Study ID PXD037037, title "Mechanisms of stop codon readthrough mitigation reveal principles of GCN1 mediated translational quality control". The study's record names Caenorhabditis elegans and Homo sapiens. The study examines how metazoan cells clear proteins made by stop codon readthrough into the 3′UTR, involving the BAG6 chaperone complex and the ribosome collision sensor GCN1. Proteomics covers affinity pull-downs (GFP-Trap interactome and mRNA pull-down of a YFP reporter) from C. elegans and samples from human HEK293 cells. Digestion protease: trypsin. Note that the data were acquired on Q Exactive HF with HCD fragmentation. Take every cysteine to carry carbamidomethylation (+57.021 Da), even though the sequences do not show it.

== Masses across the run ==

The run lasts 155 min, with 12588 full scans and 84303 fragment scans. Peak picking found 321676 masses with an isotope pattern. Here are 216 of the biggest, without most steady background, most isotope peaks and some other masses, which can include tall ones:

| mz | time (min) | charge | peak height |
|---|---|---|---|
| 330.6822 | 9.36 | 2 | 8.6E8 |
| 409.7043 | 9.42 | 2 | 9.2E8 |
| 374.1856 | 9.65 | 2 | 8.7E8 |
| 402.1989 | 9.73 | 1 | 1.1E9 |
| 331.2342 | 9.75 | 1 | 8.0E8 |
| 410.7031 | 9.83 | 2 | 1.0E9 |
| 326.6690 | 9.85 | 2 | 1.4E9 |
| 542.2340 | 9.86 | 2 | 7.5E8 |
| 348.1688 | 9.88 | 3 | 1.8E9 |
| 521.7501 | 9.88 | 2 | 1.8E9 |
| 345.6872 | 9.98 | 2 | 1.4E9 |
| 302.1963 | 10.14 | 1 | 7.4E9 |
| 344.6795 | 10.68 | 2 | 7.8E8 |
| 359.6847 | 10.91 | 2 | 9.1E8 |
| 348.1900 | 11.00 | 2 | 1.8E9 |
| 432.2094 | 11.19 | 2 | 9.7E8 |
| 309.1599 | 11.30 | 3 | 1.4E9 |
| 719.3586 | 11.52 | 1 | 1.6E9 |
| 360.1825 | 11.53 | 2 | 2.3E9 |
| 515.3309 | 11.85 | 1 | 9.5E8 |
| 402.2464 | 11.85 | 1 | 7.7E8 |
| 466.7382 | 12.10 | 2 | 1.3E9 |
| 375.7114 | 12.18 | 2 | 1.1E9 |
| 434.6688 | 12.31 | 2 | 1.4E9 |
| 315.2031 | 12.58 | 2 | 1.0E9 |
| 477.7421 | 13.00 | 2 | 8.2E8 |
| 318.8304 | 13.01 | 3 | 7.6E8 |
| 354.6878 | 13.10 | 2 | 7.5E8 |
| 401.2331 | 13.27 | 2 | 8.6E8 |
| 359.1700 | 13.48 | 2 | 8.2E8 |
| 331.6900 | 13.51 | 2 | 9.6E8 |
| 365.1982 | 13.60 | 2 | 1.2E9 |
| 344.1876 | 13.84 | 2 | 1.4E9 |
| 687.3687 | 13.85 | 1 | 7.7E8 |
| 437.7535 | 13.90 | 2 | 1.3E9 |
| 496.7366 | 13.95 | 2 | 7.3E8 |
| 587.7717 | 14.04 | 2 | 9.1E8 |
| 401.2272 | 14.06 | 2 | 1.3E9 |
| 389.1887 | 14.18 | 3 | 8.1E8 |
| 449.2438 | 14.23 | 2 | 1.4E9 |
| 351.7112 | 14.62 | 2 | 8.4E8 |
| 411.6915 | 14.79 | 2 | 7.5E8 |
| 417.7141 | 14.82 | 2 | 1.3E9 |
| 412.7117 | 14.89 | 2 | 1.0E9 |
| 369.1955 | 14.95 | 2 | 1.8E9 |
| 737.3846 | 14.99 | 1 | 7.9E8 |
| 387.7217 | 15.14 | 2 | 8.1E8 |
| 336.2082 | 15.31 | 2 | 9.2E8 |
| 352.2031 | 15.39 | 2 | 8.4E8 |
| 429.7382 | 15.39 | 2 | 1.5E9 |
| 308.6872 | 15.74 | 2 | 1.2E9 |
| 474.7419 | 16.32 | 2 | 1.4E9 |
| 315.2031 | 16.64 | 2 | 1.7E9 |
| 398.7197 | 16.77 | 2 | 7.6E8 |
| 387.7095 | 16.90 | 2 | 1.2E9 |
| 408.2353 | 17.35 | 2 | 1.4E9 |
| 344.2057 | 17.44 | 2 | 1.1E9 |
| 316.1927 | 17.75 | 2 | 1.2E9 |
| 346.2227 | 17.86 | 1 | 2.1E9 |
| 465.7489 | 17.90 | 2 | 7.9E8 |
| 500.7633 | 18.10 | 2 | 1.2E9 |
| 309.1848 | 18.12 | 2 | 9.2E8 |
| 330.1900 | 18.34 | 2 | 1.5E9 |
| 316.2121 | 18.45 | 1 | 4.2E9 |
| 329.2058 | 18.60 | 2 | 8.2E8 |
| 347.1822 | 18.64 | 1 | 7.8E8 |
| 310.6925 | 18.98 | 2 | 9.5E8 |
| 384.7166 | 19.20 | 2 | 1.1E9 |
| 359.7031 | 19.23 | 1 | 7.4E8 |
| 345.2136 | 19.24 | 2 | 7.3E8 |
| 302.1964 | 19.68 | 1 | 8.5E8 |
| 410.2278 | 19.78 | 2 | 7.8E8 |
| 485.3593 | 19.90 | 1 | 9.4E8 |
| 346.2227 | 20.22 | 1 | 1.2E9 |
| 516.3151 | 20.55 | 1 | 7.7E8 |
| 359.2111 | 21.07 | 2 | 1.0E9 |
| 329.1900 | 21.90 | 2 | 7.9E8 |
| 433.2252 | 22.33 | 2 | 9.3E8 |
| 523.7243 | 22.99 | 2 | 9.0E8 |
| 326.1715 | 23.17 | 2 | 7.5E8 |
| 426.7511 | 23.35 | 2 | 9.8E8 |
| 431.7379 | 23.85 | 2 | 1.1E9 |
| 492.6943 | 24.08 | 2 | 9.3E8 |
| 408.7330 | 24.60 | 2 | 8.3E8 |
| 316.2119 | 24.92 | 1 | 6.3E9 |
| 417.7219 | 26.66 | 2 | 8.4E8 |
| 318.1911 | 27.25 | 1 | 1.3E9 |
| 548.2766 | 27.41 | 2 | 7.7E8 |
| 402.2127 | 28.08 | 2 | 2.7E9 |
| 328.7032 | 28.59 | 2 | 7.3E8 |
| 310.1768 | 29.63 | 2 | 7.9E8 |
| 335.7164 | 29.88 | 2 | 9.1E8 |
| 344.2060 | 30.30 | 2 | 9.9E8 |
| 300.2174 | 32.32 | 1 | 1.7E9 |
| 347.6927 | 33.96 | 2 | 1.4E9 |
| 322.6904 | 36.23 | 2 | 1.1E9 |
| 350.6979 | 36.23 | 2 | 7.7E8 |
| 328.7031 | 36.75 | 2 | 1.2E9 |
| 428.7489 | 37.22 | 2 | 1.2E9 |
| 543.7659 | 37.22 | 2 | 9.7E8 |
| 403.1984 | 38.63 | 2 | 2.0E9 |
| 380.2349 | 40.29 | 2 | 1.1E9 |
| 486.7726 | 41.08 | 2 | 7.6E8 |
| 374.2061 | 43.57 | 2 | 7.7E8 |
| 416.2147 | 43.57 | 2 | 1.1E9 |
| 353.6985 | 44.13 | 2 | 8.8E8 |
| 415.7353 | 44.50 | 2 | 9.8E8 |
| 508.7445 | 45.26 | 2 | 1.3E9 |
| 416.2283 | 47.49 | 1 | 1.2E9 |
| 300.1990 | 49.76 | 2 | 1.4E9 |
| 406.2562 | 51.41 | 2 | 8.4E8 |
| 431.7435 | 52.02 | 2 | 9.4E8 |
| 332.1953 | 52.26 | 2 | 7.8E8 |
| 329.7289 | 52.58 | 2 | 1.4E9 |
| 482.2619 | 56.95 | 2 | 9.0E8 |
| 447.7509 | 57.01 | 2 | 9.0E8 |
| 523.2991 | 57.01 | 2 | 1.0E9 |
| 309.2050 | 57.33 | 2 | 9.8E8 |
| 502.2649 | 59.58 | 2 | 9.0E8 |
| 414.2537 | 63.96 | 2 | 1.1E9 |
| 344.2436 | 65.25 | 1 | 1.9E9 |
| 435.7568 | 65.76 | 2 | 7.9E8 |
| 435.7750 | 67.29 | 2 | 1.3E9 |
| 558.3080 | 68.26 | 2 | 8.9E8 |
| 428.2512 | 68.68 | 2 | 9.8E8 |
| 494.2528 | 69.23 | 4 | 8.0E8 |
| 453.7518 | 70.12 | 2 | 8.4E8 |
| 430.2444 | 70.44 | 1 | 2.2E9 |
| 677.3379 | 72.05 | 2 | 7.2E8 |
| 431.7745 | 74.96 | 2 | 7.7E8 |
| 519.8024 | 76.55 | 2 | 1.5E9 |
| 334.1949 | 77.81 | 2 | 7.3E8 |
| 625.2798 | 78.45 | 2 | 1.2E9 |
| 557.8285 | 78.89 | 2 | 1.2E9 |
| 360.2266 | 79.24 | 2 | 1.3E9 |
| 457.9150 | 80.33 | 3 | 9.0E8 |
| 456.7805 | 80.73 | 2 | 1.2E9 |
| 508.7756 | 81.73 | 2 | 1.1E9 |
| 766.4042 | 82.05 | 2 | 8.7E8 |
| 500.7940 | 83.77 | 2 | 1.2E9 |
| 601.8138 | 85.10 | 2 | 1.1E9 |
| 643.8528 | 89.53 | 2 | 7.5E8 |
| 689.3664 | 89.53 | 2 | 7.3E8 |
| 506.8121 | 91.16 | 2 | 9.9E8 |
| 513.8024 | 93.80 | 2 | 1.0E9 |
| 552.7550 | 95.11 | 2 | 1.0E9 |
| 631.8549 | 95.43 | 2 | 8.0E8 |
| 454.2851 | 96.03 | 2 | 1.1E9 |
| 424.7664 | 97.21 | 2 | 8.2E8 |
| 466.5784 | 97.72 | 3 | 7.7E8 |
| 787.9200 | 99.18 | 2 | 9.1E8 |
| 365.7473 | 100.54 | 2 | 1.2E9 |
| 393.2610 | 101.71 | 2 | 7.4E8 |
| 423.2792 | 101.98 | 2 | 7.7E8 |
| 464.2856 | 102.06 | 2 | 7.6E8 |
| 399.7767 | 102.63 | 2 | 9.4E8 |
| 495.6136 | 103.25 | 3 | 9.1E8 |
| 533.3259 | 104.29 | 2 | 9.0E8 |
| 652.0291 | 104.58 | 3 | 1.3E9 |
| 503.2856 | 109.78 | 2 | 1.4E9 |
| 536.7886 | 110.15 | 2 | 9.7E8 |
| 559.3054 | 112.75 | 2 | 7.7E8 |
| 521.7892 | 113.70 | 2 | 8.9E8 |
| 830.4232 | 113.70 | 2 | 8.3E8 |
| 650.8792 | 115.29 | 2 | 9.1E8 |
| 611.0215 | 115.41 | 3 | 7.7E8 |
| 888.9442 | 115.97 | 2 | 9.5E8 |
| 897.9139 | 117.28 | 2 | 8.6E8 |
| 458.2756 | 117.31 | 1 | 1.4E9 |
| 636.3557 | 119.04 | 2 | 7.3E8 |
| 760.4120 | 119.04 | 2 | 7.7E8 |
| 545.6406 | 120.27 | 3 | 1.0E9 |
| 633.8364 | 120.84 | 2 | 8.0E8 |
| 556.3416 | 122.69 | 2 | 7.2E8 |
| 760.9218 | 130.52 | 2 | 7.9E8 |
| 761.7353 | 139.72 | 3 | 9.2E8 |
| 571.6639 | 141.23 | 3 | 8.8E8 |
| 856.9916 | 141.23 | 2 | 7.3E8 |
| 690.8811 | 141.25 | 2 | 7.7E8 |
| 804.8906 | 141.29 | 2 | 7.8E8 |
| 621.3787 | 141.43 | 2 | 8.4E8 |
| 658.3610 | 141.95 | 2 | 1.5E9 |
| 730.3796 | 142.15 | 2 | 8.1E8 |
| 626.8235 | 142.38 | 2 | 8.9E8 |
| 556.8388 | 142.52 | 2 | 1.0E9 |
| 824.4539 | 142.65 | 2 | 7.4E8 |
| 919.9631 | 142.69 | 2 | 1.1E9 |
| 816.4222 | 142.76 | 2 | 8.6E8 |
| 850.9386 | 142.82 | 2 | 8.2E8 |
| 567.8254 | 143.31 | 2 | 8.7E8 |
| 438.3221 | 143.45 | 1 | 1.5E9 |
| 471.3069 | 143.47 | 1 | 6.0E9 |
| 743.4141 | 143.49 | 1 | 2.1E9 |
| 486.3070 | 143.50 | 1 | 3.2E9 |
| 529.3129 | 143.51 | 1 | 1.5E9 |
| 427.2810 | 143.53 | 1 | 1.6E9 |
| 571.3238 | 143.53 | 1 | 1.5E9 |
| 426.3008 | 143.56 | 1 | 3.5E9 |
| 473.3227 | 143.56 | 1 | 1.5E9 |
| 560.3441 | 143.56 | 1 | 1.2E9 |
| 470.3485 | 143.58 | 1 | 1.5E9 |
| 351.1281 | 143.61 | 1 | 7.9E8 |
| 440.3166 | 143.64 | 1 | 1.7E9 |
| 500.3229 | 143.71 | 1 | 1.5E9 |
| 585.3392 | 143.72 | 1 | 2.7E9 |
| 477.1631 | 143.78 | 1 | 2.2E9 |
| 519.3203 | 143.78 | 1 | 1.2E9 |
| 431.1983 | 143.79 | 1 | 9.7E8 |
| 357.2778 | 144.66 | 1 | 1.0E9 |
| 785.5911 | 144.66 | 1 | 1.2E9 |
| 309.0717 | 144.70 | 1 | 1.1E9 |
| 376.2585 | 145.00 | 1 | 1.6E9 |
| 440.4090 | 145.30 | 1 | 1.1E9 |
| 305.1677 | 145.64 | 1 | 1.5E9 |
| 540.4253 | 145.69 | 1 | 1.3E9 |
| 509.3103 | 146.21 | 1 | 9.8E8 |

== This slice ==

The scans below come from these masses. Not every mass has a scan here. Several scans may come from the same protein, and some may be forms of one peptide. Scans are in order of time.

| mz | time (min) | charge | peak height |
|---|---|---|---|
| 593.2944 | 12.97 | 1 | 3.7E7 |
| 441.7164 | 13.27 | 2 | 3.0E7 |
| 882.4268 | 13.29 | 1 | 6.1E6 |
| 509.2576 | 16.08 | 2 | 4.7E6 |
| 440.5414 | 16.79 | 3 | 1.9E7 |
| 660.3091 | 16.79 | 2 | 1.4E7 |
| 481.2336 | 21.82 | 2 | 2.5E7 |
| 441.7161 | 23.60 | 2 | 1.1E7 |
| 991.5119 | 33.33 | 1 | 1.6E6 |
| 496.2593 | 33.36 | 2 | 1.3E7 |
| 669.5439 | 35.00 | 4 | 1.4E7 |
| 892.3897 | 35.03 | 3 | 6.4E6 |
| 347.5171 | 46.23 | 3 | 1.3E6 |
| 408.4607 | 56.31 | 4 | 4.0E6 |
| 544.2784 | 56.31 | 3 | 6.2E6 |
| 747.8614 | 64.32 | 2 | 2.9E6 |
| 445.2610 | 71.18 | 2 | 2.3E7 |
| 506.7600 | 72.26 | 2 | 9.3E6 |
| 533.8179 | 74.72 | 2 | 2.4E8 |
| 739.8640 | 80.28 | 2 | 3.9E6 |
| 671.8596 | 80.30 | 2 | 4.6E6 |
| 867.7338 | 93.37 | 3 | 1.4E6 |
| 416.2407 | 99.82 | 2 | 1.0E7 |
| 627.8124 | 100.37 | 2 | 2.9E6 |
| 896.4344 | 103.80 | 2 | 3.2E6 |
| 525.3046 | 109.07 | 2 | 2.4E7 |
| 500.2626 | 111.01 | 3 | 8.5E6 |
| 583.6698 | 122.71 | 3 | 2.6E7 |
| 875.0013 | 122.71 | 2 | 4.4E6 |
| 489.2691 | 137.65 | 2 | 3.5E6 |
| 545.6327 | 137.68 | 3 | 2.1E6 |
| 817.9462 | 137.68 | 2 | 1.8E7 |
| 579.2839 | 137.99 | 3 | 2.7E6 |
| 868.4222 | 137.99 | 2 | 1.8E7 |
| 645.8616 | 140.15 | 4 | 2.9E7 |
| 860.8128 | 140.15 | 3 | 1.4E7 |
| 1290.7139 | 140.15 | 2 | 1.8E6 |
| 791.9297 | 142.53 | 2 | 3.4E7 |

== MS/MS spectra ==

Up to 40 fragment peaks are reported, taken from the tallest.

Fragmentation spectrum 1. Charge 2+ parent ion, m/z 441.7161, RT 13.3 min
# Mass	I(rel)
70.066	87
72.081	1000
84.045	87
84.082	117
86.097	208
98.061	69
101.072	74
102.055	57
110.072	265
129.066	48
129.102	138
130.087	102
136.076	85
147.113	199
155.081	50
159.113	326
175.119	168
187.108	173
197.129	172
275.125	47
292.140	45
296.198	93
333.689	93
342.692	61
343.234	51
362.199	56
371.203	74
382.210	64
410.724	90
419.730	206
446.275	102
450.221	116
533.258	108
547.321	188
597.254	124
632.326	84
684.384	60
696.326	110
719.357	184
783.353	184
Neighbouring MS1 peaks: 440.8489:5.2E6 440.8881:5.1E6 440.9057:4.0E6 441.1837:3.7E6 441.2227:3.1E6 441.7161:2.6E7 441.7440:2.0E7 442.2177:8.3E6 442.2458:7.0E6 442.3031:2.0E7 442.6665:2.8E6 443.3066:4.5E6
Peak assignments:
y1 +K	147.113
y4 +SSE	450.221
y5 +M[Oxidation]	597.254
y6 +V	696.326
y7 +S	783.353
b2 +VS	187.108
y1-H2O	129.102
y1-NH3	130.087
y5-CH4SO	533.258
y6-CH4SO	632.326
y7-CH4SO	719.357
a2	159.113
Imm-V	72.081
Imm-E-H2O	84.045
Imm-K-NH3	84.082
Imm-E	102.055
Peptide call: VSVM[Oxidation]SSEK (0.99)
Source protein: Toxin (C04H5.7, A5Z2V2)

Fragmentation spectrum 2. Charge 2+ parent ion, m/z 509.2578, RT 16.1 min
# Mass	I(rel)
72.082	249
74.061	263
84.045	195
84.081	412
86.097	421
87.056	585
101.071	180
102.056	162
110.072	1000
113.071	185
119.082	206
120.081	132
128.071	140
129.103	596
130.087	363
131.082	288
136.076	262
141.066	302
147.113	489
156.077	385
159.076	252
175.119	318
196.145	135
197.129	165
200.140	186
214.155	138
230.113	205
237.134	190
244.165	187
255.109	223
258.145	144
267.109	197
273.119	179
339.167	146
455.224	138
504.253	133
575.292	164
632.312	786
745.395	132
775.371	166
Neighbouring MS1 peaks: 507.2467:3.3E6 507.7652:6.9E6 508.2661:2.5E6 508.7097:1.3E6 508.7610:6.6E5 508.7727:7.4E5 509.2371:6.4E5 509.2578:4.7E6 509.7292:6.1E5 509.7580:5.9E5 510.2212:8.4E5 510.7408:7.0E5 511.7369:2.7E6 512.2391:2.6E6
Peak assignments:
y1 +R	175.119
y4 +NTN	504.253
y5 +A	575.292
y6 +G	632.312
y7 +L	745.395
b2 +GT	159.076
b3 +N	273.119
b2-H2O	141.066
b3-H2O	255.109
a2	131.082
Imm-T	74.061
Imm-L/I	86.097
Imm-N	87.056
Peptide call: GTNLGANTNR (0.99)
Source protein: CX domain-containing protein (CELE_H06I04.6, C7GIK1)

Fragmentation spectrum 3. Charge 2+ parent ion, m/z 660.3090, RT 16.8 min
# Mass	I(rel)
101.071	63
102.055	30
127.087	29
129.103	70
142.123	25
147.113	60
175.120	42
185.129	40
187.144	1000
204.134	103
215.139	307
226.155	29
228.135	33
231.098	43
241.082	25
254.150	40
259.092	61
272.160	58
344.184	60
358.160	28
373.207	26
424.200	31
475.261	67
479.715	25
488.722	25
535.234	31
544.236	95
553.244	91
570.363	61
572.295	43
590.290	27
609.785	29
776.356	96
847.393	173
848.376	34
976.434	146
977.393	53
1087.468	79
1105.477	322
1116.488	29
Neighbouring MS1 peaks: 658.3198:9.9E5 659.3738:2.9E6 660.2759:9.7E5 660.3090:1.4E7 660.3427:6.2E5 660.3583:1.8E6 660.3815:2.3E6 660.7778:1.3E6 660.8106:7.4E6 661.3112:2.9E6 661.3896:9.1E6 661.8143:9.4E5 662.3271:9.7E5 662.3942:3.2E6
Peak assignments:
y1 +K	147.113
y2 +G	204.134
y4 +RD	475.261
y5 +D	590.290
y7 +DA	776.356
y8 +A	847.393
y8++	424.200
y9 +E	976.434
y9++	488.722
y10 +E	1105.477
y10++	553.244
y11++ +I	609.785
b2 +TI	215.139
b3 +E	344.184
b10	1116.488
y1-H2O	129.103
y9-H2O++	479.715
y10-H2O	1087.468
y10-H2O++	544.236
a2	187.144
int(EE-CO)	231.098
int(EE-H2O)	241.082
int(EE)	259.092
Imm-E	102.055
Peptide call: TIEEADADRDGK (0.99)
Source protein: EF-hand domain-containing protein (chpf-1, Q23643)

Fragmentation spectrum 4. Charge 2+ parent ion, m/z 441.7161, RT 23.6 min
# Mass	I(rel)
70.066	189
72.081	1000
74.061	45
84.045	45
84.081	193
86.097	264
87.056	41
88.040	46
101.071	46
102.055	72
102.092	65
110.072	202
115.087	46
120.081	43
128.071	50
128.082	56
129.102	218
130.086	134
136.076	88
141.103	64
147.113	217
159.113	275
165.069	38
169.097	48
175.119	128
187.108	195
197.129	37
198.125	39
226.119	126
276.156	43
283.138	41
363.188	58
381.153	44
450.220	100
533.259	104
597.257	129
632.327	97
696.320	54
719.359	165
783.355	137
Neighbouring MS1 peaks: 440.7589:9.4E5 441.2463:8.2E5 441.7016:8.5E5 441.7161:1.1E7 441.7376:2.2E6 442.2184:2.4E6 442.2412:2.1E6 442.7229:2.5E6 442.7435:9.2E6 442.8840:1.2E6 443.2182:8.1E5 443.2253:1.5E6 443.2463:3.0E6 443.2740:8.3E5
Same precursor as scan 1, but 10 min later. Recurring here: scan 1's b2, y1, y4, y5, y6 and y7.
Peak assignments:
y1 +K	147.113
y2 +E	276.156
y3 +S	363.188
y4 +S	450.220
y5 +M[Oxidation]	597.257
y6 +V	696.320
y7 +S	783.355
b2 +VS	187.108
y1-H2O	129.102
y1-NH3	130.086
y5-CH4SO	533.259
y6-CH4SO	632.327
y7-CH4SO	719.359
b2-H2O	169.097
a2	159.113
Imm-V	72.081
Imm-E-H2O	84.045
Imm-K-NH3	84.081
Imm-E	102.055
Peptide call: VSVM[Oxidation]SSEK (0.99)
Source protein: Toxin (C04H5.7, A5Z2V2)

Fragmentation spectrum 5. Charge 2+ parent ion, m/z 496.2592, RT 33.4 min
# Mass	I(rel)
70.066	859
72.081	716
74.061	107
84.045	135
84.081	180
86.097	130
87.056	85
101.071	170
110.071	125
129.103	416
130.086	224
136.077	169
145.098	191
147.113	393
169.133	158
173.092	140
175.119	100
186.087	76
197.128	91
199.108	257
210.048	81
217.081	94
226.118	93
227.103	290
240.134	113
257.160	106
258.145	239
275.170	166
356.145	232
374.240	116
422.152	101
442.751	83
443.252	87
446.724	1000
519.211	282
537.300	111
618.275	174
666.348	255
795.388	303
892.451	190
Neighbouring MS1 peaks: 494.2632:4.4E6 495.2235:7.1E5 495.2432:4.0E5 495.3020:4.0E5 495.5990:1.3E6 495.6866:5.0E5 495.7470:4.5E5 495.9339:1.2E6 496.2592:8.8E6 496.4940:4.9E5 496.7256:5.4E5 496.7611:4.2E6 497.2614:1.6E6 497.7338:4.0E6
Peak assignments:
y1 +K	147.113
y2 +Q	275.170
y3 +V	374.240
y4 +Y	537.300
y5 +E	666.348
y6 +E	795.388
y7 +P	892.451
y7++	446.724
b2 +VP	197.128
b5 +EEY	618.275
y1-H2O	129.103
y1-NH3	130.086
y2-H2O	257.160
y2-NH3	258.145
a2	169.133
int(PE-CO)	199.108
int(PE)	227.103
int(PEE)	356.145
int(EEY)	422.152
int(PEEY)	519.211
Imm-P	70.066
Imm-V	72.081
Imm-E-H2O	84.045
Imm-K-NH3	84.081
Imm-Q	101.071
Imm-Y	136.077
Peptide call: VPEEYVQK (0.99)
Source protein: Intramembrane protease 2 (imp-2, P49049)

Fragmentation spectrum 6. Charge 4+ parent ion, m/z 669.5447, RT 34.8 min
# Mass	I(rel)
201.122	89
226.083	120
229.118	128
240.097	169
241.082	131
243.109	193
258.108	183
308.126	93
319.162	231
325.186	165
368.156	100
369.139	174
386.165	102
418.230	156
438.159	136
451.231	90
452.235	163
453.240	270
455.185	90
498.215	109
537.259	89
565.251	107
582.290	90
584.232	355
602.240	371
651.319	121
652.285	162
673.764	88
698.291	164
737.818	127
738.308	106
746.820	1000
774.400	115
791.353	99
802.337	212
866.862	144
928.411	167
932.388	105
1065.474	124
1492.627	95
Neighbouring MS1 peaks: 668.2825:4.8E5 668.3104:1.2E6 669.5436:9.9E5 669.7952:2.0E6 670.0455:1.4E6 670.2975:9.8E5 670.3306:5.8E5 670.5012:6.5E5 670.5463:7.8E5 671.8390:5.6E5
Peak assignments:
y3 +GDK	319.162
y4 +V	418.230
y7 +DEE	791.353
y8 +H	928.411
y9 +H	1065.474
y12++ +SNE	698.291
y13 +P	1492.627
y13++	746.820
y13+++	498.215
y16++ +NQE	932.388
b2 +QE	258.108
b3 +Q	386.165
b5 +SE	602.240
y13-H2O++	737.818
y13-NH3++	738.308
y14-H2O++	802.337
y15-NH3++	866.862
b2-H2O	240.097
b2-NH3	241.082
b3-H2O	368.156
b3-NH3	369.139
b4-H2O	455.185
b5-H2O	584.232
int(EV-CO)	201.122
int(EV)	229.118
int(NQ)	243.109
int(PLN)	325.186
int(PLNQE)	582.290
Peptide call: QEQSEPLNQEPSNEHHDEEVGDK (0.99)
Source protein: Large neutral amino acids transporter small subunit 1 (aat-3, A0A0K3AVL7)

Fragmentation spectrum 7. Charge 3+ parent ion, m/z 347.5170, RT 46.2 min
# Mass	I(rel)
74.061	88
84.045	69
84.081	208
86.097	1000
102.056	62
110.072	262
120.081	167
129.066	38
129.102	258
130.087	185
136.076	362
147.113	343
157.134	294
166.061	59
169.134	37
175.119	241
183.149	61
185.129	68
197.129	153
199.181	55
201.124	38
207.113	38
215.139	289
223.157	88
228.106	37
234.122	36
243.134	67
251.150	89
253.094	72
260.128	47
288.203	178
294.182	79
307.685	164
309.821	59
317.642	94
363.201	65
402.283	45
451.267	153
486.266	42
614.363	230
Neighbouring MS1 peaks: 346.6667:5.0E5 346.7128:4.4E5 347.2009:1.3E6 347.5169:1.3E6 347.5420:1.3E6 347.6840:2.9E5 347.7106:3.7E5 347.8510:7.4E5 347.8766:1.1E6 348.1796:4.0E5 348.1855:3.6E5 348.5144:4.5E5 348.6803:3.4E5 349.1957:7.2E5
Peak assignments:
y1 +K	147.113
y1++	74.061
y2 +F	294.182
y7+++	309.821
b2 +LH	251.150
y1-H2O	129.102
y1-NH3	130.087
a2	223.157
Imm-K-NH3	84.081
Imm-L/I	86.097
Imm-H	110.072
Imm-F	120.081
Peptide call: LHIMHDFK (0.90)
Source protein: Putative alpha-1,3-mannosyl-glycoprotein 2-beta-N-acetylglucosaminyltransferase (gly-13, Q11068)

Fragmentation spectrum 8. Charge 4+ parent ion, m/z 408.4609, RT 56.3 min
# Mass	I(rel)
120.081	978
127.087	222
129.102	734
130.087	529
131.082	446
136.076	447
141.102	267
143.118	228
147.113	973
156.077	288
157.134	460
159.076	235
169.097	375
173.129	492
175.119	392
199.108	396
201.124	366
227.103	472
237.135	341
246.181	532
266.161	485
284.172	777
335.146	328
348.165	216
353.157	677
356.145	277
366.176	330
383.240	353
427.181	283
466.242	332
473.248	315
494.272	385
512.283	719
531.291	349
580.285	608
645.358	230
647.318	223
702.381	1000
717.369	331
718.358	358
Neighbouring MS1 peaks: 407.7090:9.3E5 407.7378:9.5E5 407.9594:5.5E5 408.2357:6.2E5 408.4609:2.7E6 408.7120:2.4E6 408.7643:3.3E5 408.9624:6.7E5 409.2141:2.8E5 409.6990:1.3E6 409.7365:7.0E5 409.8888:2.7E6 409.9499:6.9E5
Peak assignments:
y1 +K	147.113
y2 +H	284.172
y3 +V	383.240
y4 +E	512.283
b3 +SQH	353.157
b4 +I	466.242
b5 +N	580.285
y1-H2O	129.102
y1-NH3	130.087
y2-H2O	266.161
y4-H2O	494.272
b3-H2O	335.146
int(EVH-H2O)	348.165
int(PEE)	356.145
int(EVH)	366.176
int(PEEA)	427.181
Peptide call: SQHINPEEAIEVHK (0.99)
Source protein: N-acyl-phosphatidylethanolamine-hydrolyzing phospholipase D 2 (nape-2, Q965X9)

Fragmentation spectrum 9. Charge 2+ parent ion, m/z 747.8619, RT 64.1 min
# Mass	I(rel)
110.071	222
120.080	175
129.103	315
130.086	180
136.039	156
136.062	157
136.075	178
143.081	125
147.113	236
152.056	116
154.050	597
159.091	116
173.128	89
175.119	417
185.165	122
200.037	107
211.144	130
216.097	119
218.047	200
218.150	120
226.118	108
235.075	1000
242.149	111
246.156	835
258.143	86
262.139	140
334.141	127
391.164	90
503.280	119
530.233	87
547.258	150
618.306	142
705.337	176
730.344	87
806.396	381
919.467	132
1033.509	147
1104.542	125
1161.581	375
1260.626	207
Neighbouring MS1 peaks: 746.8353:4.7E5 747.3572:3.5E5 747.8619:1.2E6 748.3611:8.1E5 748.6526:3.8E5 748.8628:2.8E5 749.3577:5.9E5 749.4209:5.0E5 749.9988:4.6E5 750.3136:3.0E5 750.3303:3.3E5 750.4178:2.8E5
Peak assignments:
y1 +K	147.113
y2 +D	262.139
y4 +QL	503.280
y5 +D	618.306
y6 +S	705.337
y7 +T	806.396
y8 +I	919.467
y9 +N	1033.509
y10 +A	1104.542
y11 +G	1161.581
y12 +V	1260.626
b2 +SM[Oxidation]	235.075
b3 +V	334.141
b4 +G	391.164
y1-H2O	129.103
y1-NH3	130.086
int(QL)	242.149
Peptide call: SM[Oxidation]VGANITSDQLDK (0.99)
Source protein: EF-hand domain-containing protein (chpf-1, Q23643)

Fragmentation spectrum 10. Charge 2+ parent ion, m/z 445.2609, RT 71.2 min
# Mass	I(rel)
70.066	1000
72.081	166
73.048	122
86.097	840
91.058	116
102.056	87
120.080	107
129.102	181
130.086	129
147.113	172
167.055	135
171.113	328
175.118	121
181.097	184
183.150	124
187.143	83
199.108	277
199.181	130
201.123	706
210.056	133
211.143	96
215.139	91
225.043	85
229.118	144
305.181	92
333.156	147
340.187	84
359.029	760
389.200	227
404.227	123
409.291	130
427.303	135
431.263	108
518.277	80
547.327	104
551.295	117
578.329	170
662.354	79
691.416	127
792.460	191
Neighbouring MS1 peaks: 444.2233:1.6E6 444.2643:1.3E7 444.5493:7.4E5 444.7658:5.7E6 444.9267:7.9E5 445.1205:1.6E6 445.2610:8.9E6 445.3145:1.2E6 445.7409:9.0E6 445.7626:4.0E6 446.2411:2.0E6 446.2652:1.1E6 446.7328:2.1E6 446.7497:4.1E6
Peak assignments:
y1 +K	147.113
y4 +ANV	431.263
y5 +F	578.329
y6 +I	691.416
y7 +T	792.460
b2 +PT	199.108
y1-H2O	129.102
y1-NH3	130.086
b2-H2O	181.097
a2	171.113
int(TI-CO)	187.143
int(TI)	215.139
int(FAN)	333.156
Imm-P	70.066
Imm-V	72.081
Imm-L/I	86.097
Imm-F	120.080
Peptide call: PTIFANVK (0.99)
Source protein: Aldehyde dehydrogenase domain-containing protein (alh-1, Q20780)

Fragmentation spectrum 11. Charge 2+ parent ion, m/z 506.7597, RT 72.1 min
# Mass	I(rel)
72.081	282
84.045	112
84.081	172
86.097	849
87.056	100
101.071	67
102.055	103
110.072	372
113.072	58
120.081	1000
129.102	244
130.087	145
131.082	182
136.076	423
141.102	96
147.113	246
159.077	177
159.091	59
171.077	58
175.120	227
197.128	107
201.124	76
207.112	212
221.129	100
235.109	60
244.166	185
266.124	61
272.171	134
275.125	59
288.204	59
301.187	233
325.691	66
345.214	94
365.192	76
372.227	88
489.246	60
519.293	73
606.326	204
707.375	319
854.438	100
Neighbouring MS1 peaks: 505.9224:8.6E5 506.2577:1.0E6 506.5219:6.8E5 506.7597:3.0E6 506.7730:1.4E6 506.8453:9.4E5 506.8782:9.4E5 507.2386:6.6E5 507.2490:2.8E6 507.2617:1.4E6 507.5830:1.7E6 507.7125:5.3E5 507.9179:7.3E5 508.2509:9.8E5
Peak assignments:
y1 +K	147.113
y2 +P	244.166
y3 +G	301.187
y4 +A	372.227
y5 +F	519.293
y6 +S	606.326
y7 +T	707.375
y8 +F	854.438
b2 +AS	159.077
y1-H2O	129.102
y1-NH3	130.087
a2	131.082
int(SF-CO)	207.112
int(SF)	235.109
Imm-K-NH3	84.081
Imm-F	120.081
Peptide call: ASFTSFAGPK (0.99)
Source protein: N-acyl-phosphatidylethanolamine-hydrolyzing phospholipase D 2 (nape-2, Q965X9) (or a close relative)

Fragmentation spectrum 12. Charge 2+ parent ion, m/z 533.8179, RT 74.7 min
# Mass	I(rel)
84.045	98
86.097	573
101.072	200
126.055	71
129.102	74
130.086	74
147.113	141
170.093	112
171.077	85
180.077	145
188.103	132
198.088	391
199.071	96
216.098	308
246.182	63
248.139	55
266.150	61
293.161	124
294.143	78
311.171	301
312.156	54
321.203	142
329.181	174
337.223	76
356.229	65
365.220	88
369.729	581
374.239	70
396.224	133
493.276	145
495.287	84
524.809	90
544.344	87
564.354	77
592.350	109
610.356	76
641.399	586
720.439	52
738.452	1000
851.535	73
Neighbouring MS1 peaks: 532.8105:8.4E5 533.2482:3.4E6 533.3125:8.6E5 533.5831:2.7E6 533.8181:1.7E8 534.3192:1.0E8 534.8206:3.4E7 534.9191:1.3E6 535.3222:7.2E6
Peak assignments:
y1 +K	147.113
y2 +V	246.182
y3 +Q	374.239
y5 +GI	544.344
y6 +P	641.399
y6++	321.203
y7 +P	738.452
y7++	369.729
y8 +L	851.535
b2 +QS	216.098
b3 +L	329.181
y1-H2O	129.102
y1-NH3	130.086
y3-H2O	356.229
b2-H2O	198.088
b2-NH3	199.071
b3-H2O	311.171
b3-NH3	312.156
a1	101.072
a2	188.103
precursor-H2O++	524.809
int(LPPG)	365.220
int(PGIQ)	396.224
int(PPGIQ)	493.276
int(PPGIQV)	592.350
Imm-Q-NH3	84.045
Imm-L/I	86.097
Peptide call: QSLPPGIQVK (0.99)
Source protein: Large ribosomal subunit protein eL38 (rpl-38, O17570)

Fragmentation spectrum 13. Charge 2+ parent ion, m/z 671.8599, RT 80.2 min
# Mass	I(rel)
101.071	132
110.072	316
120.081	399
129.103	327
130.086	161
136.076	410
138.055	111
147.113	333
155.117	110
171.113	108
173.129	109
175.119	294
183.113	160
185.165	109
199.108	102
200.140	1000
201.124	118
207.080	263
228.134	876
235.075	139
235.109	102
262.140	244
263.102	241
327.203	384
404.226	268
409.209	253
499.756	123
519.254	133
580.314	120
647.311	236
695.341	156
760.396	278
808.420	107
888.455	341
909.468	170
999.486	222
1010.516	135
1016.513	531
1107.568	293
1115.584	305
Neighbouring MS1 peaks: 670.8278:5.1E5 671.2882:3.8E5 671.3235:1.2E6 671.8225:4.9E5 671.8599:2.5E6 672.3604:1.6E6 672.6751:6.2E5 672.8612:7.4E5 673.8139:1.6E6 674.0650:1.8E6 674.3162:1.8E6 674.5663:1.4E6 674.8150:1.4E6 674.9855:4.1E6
Peak assignments:
y1 +R	175.119
y3 +TQ	404.226
y4 +D	519.254
y5 +Q	647.311
y6 +L	760.396
y7 +Q	888.455
y8 +Q	1016.513
y9 +V	1115.584
b2 +NL	228.134
b3 +V	327.203
y8-NH3	999.486
y8-H2O++	499.756
a2	200.140
Imm-Q	101.071
Peptide call: NLVQQLQDTQR (0.99)
Source protein: SAM50-like protein gop-3 (gop-3, P46576)

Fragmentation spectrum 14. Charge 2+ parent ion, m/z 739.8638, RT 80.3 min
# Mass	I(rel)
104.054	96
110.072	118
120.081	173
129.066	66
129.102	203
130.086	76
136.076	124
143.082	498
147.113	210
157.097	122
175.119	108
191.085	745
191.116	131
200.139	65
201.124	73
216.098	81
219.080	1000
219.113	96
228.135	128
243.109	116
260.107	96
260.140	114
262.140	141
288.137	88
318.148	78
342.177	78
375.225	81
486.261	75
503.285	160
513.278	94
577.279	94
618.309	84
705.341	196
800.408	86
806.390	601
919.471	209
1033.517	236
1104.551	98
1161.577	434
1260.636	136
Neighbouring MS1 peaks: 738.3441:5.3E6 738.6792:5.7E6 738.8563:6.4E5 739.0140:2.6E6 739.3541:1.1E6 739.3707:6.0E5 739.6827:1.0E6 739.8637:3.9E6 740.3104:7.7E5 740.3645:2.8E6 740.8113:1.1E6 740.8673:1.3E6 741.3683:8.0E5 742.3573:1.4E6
Compared with scan 9, the neutral mass is about 16.00 Da lighter. The peaks in common include scan 9's y5, y6, y7, y8, y9, y10, y11 and y12. Shifted by that mass: that scan's b2 to 219.080, b3 to 318.148.
Peak assignments:
y1 +K	147.113
y2 +D	262.140
y3 +L	375.225
y4 +Q	503.285
y5 +D	618.309
y6 +S	705.341
y7 +T	806.390
y8 +I	919.471
y9 +N	1033.517
y10 +A	1104.551
y11 +G	1161.577
y12 +V	1260.636
b2 +SM	219.080
b3 +V	318.148
y1-H2O	129.102
y1-NH3	130.086
y4-NH3	486.261
a2	191.085
int(GA)	129.066
int(VG)	157.097
int(NI-CO)	200.139
int(NI)	228.135
int(GAN)	243.109
int(MVG)	288.137
int(VGAN)	342.177
Imm-M	104.054
Peptide call: SMVGANITSDQLDK (0.99)
Source protein: EF-hand domain-containing protein (chpf-1, Q23643)

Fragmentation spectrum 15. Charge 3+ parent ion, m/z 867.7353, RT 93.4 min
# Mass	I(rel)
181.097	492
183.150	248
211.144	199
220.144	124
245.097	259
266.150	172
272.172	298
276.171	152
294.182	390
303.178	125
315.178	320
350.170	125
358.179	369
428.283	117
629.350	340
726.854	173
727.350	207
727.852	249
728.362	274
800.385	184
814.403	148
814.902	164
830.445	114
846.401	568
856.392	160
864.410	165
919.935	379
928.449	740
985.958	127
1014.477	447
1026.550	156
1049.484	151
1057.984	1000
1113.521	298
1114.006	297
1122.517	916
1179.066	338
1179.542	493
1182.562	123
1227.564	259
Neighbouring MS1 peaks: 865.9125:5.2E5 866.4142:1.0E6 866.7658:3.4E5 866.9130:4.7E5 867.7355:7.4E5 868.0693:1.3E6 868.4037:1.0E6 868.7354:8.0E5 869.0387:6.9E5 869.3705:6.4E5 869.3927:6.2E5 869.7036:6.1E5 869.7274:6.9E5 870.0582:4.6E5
Peak assignments:
y2 +PR	272.172
y5 +NSR	629.350
y5++	315.178
y9	1182.562
y12++ +GNV	726.854
y13++ +F	800.385
y14++ +Q	864.410
y15++ +Q	928.449
y16++ +D	985.958
y17++ +G	1014.477
y18++ +S	1057.984
y19++ +E	1122.517
y20++ +I	1179.066
y21++ +P	1227.564
b2 +M[Oxidation]P	245.097
b3 +I	358.179
y6-NH3	727.350
y15-NH3++	919.935
y18-NH3++	1049.484
y19-H2O++	1113.521
y19-NH3++	1114.006
b2-CH4SO	181.097
b3-CH4SO	294.182
precursor-CH4SO+++	846.401
int(PI-CO)	183.150
int(PI)	211.144
Peptide call: M[Oxidation]PIESGDQQFGNVYFQDNSRPR (0.99)
Source protein: CX domain-containing protein (CELE_H06I04.6, C7GIK1)

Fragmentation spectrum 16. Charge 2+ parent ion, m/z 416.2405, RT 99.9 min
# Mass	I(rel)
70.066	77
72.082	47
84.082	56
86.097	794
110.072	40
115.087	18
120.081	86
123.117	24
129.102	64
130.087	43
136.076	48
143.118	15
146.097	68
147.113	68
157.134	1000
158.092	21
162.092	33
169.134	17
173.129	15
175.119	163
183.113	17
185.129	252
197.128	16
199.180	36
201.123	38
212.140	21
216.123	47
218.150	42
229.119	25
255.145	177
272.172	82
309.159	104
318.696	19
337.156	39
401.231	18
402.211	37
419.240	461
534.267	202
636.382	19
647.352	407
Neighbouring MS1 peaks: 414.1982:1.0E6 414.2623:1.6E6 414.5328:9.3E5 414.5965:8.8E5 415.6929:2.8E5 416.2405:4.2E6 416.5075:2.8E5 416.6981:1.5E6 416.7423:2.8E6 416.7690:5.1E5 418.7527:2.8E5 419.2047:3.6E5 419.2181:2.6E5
Peak assignments:
y1 +R	175.119
y2 +P	272.172
y3 +F	419.240
y4 +D	534.267
y5 +L	647.352
b2 +AI	185.129
y1-NH3	158.092
y2-NH3	255.145
y3-H2O	401.231
y3-NH3	402.211
a2	157.134
int(LD-CO)	201.123
int(LD)	229.119
Imm-P	70.066
Imm-L/I	86.097
Imm-F	120.081
Peptide call: AILDFPR (0.90)
Source protein: Probable ubiquitin-conjugating enzyme E2 7 (ubc-7, P34477)

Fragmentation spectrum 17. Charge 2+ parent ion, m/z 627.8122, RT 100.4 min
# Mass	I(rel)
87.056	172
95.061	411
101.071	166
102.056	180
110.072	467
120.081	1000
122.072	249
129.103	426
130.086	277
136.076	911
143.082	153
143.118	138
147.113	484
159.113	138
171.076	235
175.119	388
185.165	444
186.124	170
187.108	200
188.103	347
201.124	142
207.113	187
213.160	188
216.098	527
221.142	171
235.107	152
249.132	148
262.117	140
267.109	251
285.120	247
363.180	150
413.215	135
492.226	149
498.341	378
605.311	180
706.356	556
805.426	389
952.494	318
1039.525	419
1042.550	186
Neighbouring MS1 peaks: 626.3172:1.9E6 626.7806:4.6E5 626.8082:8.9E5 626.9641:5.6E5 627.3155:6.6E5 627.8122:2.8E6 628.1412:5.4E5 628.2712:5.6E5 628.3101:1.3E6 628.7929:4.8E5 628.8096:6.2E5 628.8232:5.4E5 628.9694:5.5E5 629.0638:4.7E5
Peak assignments:
y1 +R	175.119
y3 +MG	363.180
y4 +E	492.226
y5 +I	605.311
y6 +T	706.356
y7 +V	805.426
y8 +F	952.494
y9 +S	1039.525
b2 +NT	216.098
b3-H2O	285.120
a1	87.056
a2	188.103
int(VT)	201.124
int(SF-CO)	207.113
int(SF)	235.107
Imm-E	102.056
Imm-F	120.081
Peptide call: NTSFVTIEMGR (0.99)
Source protein: N-acyl-phosphatidylethanolamine-hydrolyzing phospholipase D 2 (nape-2, Q965X9)

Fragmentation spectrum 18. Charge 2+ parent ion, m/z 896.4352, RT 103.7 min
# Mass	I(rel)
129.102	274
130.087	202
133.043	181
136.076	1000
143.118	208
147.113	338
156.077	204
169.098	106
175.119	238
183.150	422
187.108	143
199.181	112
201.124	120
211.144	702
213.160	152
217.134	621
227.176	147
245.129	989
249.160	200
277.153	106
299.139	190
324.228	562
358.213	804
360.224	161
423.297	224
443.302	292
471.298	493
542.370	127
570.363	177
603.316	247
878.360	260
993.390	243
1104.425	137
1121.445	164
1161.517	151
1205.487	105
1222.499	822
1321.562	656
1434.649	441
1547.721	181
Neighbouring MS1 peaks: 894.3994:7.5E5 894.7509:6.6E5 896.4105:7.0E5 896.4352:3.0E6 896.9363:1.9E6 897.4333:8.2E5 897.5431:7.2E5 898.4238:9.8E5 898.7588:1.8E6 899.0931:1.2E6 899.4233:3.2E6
Peak assignments:
y1 +K	147.113
y3 +NV	360.224
y5 +NE	603.316
y7 +CD	878.360
y8 +D	993.390
y9 +Q	1121.445
y10 +T	1222.499
y11 +V	1321.562
y12 +I	1434.649
y13 +I	1547.721
b2 +FP	245.129
b3 +I	358.213
b4 +I	471.298
b5 +V	570.363
y1-H2O	129.102
y1-NH3	130.087
y9-NH3	1104.425
y10-NH3	1205.487
a2	217.134
a4	443.302
a5	542.370
int(PI-CO)	183.150
int(II-CO)	199.181
int(VT)	201.124
int(PI)	211.144
int(IV)	213.160
int(II)	227.176
int(PII)	324.228
int(PIIV)	423.297
Imm-C(cam)	133.043
Peptide call: FPIIVTQDCDNENVK (0.99)
Source protein: Putative alpha-1,3-mannosyl-glycoprotein 2-beta-N-acetylglucosaminyltransferase (gly-13, Q11068)

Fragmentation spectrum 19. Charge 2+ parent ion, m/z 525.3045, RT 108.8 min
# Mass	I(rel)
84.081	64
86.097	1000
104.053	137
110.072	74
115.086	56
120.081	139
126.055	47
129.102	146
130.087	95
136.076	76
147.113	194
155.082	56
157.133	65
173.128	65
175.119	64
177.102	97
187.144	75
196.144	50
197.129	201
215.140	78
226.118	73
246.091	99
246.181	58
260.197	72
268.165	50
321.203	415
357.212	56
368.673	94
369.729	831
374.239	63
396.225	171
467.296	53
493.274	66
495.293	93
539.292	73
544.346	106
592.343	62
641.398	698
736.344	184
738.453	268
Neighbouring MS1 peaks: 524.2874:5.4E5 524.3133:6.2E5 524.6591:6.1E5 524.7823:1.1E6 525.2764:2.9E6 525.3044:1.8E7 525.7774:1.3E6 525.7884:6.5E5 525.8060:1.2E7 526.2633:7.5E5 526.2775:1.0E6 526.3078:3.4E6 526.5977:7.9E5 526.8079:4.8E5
Against scan 12, the neutral mass is about 17.03 Da lighter. Shared peaks include that scan's y1, y2, y3, y5, y6, y6++, y7 and y7++.
Peak assignments:
y1 +K	147.113
y2 +V	246.181
y3 +Q	374.239
y5 +GI	544.346
y6 +P	641.398
y6++	321.203
y7 +P	738.453
y7++	369.729
y1-H2O	129.102
y1-NH3	130.087
y3-NH3	357.212
int(PG)	155.082
int(PGI)	268.165
int(PGIQ)	396.225
int(PPGIQ)	493.274
int(PGIQV)	495.293
int(PPGIQV)	592.343
Imm-K-NH3	84.081
Imm-L/I	86.097
Peptide call: [Gln->pyro-Glu]-QSLPPGIQVK (0.99)
Source protein: Large ribosomal subunit protein eL38 (rpl-38, O17570)

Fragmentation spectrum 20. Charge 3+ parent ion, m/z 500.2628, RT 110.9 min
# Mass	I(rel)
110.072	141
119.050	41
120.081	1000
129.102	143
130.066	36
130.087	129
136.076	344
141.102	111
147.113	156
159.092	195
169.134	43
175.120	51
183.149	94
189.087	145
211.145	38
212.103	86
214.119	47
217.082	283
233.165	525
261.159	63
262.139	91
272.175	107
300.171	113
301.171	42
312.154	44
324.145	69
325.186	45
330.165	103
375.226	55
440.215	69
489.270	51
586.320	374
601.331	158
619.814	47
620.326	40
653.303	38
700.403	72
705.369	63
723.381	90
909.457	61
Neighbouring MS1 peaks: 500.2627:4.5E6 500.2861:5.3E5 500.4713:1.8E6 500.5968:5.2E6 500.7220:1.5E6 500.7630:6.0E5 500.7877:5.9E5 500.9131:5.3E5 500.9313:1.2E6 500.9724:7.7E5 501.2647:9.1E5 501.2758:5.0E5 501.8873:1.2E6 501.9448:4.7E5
Peak assignments:
y1 +K	147.113
y2 +D	262.139
y3 +I	375.226
y4 +N	489.270
y5 +P	586.320
y6 +H	723.381
y7 +W	909.457
y10++ +SEI	619.814
b2 +FI	261.159
y1-H2O	129.102
y1-NH3	130.087
y6-H2O	705.369
a2	233.165
int(SE-CO)	189.087
int(PN)	212.103
int(SE)	217.082
int(IW-CO)	272.175
int(IW)	300.171
int(ISE-H2O)	312.154
int(WH)	324.145
int(PNI)	325.186
int(ISE)	330.165
int(PNID)	440.215
Imm-H	110.072
Imm-F	120.081
Imm-W	159.092
Peptide call: FISEIWHPNIDK (0.99)
Source protein: Probable ubiquitin-conjugating enzyme E2 7 (ubc-7, P34477)

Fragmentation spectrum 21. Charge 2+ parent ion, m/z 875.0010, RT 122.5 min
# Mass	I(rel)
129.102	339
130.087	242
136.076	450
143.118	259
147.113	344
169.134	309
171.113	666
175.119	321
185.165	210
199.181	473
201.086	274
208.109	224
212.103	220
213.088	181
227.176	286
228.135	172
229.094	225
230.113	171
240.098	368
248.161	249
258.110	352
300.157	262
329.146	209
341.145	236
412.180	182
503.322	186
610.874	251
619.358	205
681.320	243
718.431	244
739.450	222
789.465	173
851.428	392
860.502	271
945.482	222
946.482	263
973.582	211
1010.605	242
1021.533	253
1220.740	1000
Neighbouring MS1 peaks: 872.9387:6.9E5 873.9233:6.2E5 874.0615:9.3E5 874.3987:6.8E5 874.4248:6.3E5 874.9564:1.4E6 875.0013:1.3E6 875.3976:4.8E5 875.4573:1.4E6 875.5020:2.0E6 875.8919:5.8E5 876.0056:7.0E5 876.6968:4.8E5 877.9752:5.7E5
Peak assignments:
y1 +K	147.113
y2 +T	248.161
y5 +AAL	503.322
y7 +HV	739.450
y10 +SAL	1010.605
y12 +PL	1220.740
y12++	610.874
b2 +VA	171.113
b3 +E	300.157
y1-H2O	129.102
y1-NH3	130.087
a2	143.118
int(AEQ)	329.146
int(PLSALH)	619.358
Peptide call: VAEQTPLSALHVAALTK (0.99)
Source protein: Aldehyde dehydrogenase domain-containing protein (alh-1, Q20780)

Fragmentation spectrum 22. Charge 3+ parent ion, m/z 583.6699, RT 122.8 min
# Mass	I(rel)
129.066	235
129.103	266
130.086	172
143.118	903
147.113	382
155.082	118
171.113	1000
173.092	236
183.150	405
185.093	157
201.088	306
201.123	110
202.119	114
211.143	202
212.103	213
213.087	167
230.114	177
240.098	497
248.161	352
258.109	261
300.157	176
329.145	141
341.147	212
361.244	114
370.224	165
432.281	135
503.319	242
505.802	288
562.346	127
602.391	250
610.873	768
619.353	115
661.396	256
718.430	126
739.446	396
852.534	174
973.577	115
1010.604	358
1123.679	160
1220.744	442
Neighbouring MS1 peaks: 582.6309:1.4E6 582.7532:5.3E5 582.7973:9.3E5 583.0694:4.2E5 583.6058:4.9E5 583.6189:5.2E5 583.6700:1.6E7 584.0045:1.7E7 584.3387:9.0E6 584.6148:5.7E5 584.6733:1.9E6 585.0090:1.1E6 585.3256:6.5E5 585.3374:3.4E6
Same neutral mass as scan 21, at another charge and at about the same time. The peaks in common include scan 21's b3, y1, y2, y5, y7, y10, y12 and y12++.
Peak assignments:
y1 +K	147.113
y2 +T	248.161
y3 +L	361.244
y4 +A	432.281
y5 +A	503.319
y6 +V	602.391
y7 +H	739.446
y7++	370.224
y8 +L	852.534
y10 +SA	1010.604
y10++	505.802
y11 +L	1123.679
y11++	562.346
y12 +P	1220.744
y12++	610.873
y13++ +T	661.396
b2 +VA	171.113
b3 +E	300.157
y1-H2O	129.103
y1-NH3	130.086
a2	143.118
int(AE-CO)	173.092
int(PL-CO)	183.150
int(AE)	201.088
int(LS)	201.123
int(QT-CO)	202.119
int(PL)	211.143
int(QT-H2O)	212.103
int(QT)	230.114
int(EQ-H2O)	240.098
int(EQ)	258.109
int(AEQ)	329.145
int(PLSALH)	619.353
Peptide call: VAEQTPLSALHVAALTK (0.99)
Source protein: Aldehyde dehydrogenase domain-containing protein (alh-1, Q20780)

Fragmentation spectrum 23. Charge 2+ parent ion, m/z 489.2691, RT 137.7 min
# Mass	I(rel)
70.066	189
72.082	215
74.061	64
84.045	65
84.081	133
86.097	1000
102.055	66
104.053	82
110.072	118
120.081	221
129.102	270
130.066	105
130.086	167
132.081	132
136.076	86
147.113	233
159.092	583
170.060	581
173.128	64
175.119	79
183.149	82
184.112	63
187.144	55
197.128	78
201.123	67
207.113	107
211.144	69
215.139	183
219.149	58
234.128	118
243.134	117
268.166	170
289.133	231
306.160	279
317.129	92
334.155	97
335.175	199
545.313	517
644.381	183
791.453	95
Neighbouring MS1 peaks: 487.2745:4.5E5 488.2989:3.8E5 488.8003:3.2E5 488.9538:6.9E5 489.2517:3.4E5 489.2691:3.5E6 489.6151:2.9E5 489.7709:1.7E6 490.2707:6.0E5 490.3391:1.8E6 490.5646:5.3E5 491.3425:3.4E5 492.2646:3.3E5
Peak assignments:
y1 +K	147.113
y3 +GM	335.175
y5 +PL	545.313
y6 +V	644.381
y7 +F	791.453
b2 +WF	334.155
y1-H2O	129.102
y1-NH3	130.086
a2	306.160
int(PL-CO)	183.149
int(VP)	197.128
int(PL)	211.144
int(PLG)	268.166
Imm-P	70.066
Imm-V	72.082
Imm-K-NH3	84.081
Imm-L/I	86.097
Imm-M	104.053
Imm-F	120.081
Imm-W	159.092
Peptide call: WFVPLGMK (0.99)
Source protein: N-acyl-phosphatidylethanolamine-hydrolyzing phospholipase D 2 (nape-2, Q965X9)

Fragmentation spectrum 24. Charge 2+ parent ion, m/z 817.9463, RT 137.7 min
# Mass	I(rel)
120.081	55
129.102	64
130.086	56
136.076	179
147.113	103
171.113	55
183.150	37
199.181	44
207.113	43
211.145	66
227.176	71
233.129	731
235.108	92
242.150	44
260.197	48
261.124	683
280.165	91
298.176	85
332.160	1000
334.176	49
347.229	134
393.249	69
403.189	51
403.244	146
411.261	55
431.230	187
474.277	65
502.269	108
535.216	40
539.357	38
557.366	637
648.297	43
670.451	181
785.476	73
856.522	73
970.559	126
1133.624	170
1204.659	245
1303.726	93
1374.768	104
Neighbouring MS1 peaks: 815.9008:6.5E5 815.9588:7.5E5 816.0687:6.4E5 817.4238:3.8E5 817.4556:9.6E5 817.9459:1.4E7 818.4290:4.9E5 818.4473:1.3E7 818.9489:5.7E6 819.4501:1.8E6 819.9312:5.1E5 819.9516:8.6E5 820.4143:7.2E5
Peak assignments:
y1 +K	147.113
y2 +I	260.197
y3 +S	347.229
y5 +PL	557.366
y6 +L	670.451
y7 +D	785.476
y8 +A	856.522
y9 +N	970.559
y10 +Y	1133.624
y11 +A	1204.659
y12 +V	1303.726
y13 +A	1374.768
b2 +PY	261.124
b3 +A	332.160
b4 +V	431.230
b5 +A	502.269
y1-H2O	129.102
y1-NH3	130.086
y5-H2O	539.357
a2	233.129
int(AV)	171.113
int(LP-CO)	183.150
int(YA-CO)	207.113
int(LP)	211.145
int(YA)	235.108
int(AVA)	242.150
int(PLS-H2O)	280.165
int(PLS)	298.176
int(YAV)	334.176
int(LPLS)	411.261
Imm-Y	136.076
Peptide call: PYAVAYNADLPLSIK (0.99)
Source protein: Aldehyde dehydrogenase domain-containing protein (alh-1, Q20780)

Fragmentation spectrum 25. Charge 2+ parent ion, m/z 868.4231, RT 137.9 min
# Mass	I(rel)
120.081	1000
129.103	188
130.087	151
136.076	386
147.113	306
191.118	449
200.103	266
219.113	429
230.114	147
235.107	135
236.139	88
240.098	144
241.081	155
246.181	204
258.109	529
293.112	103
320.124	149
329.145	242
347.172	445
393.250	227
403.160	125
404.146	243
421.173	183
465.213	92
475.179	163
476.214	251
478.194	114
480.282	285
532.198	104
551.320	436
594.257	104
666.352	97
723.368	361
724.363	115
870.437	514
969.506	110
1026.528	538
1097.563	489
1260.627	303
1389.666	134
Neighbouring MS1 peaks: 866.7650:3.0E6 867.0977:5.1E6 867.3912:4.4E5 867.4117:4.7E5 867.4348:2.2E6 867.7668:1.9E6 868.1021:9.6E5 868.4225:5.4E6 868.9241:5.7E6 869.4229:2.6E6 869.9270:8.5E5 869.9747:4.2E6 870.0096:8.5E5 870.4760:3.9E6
Peak assignments:
y1 +K	147.113
y2 +V	246.181
y3 +F	393.250
y4 +S	480.282
y5 +A	551.320
y6 +D	666.352
y7 +G	723.368
y8 +F	870.437
y9 +V	969.506
y10 +G	1026.528
y11 +A	1097.563
y12 +Y	1260.627
y13 +E	1389.666
b2 +FA	219.113
b3 +Q	347.172
b4 +E	476.214
y1-H2O	129.103
y1-NH3	130.087
a2	191.118
int(AQ)	200.103
int(QE-CO)	230.114
int(YA)	235.107
int(QE-H2O)	240.098
int(QE)	258.109
int(EY)	293.112
int(FGD)	320.124
int(AQE)	329.145
int(QEY-H2O)	403.160
int(QEY)	421.173
Imm-F	120.081
Imm-Y	136.076
Peptide call: FAQEYAGVFGDASFVK (0.99)
Source protein: SAM50-like protein gop-3 (gop-3, P46576)

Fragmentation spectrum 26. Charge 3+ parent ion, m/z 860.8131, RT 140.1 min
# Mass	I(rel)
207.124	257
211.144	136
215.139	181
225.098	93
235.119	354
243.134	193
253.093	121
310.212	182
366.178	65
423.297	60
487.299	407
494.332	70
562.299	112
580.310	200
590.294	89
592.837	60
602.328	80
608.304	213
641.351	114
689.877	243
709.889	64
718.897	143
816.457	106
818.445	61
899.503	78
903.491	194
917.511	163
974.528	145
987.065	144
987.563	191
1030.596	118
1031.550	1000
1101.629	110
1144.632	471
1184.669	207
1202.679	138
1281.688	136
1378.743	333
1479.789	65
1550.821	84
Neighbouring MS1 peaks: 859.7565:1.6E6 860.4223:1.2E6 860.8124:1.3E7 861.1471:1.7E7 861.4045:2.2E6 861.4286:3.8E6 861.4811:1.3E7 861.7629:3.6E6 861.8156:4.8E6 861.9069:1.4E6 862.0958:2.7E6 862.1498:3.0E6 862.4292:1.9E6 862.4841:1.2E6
Peak assignments:
y4	487.299
y5 +D	602.328
y7 +TI	816.457
y8 +S	903.491
y9 +A	974.528
y10 +G	1031.550
y11 +L	1144.632
y12 +H	1281.688
y12++	641.351
y13 +P	1378.743
y13++	689.877
y14 +T	1479.789
y15 +A	1550.821
y19++	987.065
b2 +EL	243.134
b5 +IDH	608.304
b7 +PL	818.445
b8 +V	917.511
b9 +I	1030.596
b10 +A	1101.629
b11 +T	1202.679
b13++ +PH	718.897
b5-H2O	590.294
b8-H2O	899.503
b11-H2O	1184.669
b11-H2O++	592.837
b13-H2O++	709.889
a2	215.139
a5	580.310
int(HP-CO)	207.124
int(PL)	211.144
int(DH-CO)	225.098
int(HP)	235.119
int(DH)	253.093
int(PLV)	310.212
int(IDH)	366.178
int(PLVI)	423.297
int(PLVIA)	494.332
y19++ iso1	987.563
Peptide call: ELIDHPLVIATPHLGASTIDAQLR (0.99)
Source protein: D-3-phosphoglycerate dehydrogenase (phdh-1, O17626)

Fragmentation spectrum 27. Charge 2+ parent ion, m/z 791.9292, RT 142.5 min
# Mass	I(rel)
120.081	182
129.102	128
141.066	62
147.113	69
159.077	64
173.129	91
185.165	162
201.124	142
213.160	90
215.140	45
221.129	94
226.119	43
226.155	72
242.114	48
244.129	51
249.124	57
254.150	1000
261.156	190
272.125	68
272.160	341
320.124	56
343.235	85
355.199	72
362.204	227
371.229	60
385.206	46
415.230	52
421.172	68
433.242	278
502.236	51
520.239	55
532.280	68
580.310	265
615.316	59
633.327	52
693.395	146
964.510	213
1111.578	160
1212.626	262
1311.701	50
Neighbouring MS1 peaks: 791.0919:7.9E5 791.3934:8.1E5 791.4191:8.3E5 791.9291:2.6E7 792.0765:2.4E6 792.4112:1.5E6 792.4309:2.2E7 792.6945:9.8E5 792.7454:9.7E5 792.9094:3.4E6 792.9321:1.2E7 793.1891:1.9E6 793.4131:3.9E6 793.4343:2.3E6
Peak assignments: none made
Peptide call: no confident match

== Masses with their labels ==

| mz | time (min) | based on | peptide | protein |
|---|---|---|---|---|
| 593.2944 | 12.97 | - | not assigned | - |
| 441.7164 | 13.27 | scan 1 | VSVM[Oxidation]SSEK | C04H5.7 |
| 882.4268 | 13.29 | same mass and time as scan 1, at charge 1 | VSVM[Oxidation]SSEK | C04H5.7 |
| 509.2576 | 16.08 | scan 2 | GTNLGANTNR | CX domain-containing protein (C7GIK1) |
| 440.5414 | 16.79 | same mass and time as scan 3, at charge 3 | TIEEADADRDGK | chpf-1 |
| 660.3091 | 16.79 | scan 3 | TIEEADADRDGK | chpf-1 |
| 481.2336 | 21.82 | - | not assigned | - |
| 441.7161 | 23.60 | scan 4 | VSVM[Oxidation]SSEK | C04H5.7 |
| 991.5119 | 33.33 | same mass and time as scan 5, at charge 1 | VPEEYVQK | imp-2 |
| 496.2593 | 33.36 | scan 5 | VPEEYVQK | imp-2 |
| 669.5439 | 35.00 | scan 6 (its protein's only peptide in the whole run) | QEQSEPLNQEPSNEHHDEEVGDK | aat-3 (rests on one peptide) |
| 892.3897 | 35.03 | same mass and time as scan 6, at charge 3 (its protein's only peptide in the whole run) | QEQSEPLNQEPSNEHHDEEVGDK | aat-3 (rests on one peptide) |
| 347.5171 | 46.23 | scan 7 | LHIMHDFK | gly-13 |
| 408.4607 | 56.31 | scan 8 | SQHINPEEAIEVHK | nape-2 |
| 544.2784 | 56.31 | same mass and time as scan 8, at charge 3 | SQHINPEEAIEVHK | nape-2 |
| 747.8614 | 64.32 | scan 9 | SM[Oxidation]VGANITSDQLDK | chpf-1 |
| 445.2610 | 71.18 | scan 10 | PTIFANVK | alh-1 |
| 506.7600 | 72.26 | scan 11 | ASFTSFAGPK | nape-2 (or a close relative) |
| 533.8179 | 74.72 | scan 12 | QSLPPGIQVK | rpl-38 |
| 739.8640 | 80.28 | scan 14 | SMVGANITSDQLDK | chpf-1 |
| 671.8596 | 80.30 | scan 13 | NLVQQLQDTQR | gop-3 |
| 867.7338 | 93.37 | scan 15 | M[Oxidation]PIESGDQQFGNVYFQDNSRPR | CX domain-containing protein (C7GIK1) |
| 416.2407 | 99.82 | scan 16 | AILDFPR | ubc-7 |
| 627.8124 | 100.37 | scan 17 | NTSFVTIEMGR | nape-2 |
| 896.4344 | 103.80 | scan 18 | FPIIVTQDCDNENVK | gly-13 |
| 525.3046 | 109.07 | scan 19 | [Gln->pyro-Glu]-QSLPPGIQVK | rpl-38 |
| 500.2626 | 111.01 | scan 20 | FISEIWHPNIDK | ubc-7 |
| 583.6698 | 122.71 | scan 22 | VAEQTPLSALHVAALTK | alh-1 |
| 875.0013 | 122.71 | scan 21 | VAEQTPLSALHVAALTK | alh-1 |
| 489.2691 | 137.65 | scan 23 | WFVPLGMK | nape-2 |
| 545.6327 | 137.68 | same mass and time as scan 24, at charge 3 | PYAVAYNADLPLSIK | alh-1 |
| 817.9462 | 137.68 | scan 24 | PYAVAYNADLPLSIK | alh-1 |
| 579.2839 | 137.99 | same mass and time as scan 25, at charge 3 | FAQEYAGVFGDASFVK | gop-3 |
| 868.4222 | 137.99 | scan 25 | FAQEYAGVFGDASFVK | gop-3 |
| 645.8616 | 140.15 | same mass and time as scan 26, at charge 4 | ELIDHPLVIATPHLGASTIDAQLR | phdh-1 |
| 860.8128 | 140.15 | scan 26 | ELIDHPLVIATPHLGASTIDAQLR | phdh-1 |
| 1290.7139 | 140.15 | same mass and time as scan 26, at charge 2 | ELIDHPLVIATPHLGASTIDAQLR | phdh-1 |
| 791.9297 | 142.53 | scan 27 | not assigned | - |

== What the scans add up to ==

- Scans 2 and 15: 2 peptides of CX domain-containing protein (CELE_H06I04.6, C7GIK1). These scans cover residues 81-90 and 224-245 of its 295 residues.
- Scans 3, 9 and 14: 2 peptides of EF-hand domain-containing protein (chpf-1, Q23643). These scans cover residues 141-154 and 159-170 of its 195 residues.
- Scans 7 and 18: 2 peptides of Putative alpha-1,3-mannosyl-glycoprotein 2-beta-N-acetylglucosaminyltransferase (gly-13, Q11068). These scans cover residues 123-137 and 397-404 of its 449 residues.
- Scans 8, 11, 17 and 23: 4 peptides of N-acyl-phosphatidylethanolamine-hydrolyzing phospholipase D 2 (nape-2, Q965X9). These scans cover residues 111-120, 165-172, 283-296 and 338-348 of its 355 residues. 1 of the peptides could also come from a close relative.
- Scans 10, 21, 22 and 24: 3 peptides of Aldehyde dehydrogenase domain-containing protein (alh-1, Q20780). These scans cover residues 123-137, 203-219 and 393-400 of its 510 residues.
- Scans 13 and 25: 2 peptides of SAM50-like protein gop-3 (gop-3, P46576). These scans cover residues 258-273 and 378-388 of its 434 residues.
- Scans 16 and 20: 2 peptides of Probable ubiquitin-conjugating enzyme E2 7 (ubc-7, P34477). These scans cover residues 55-61 and 72-83 of its 164 residues.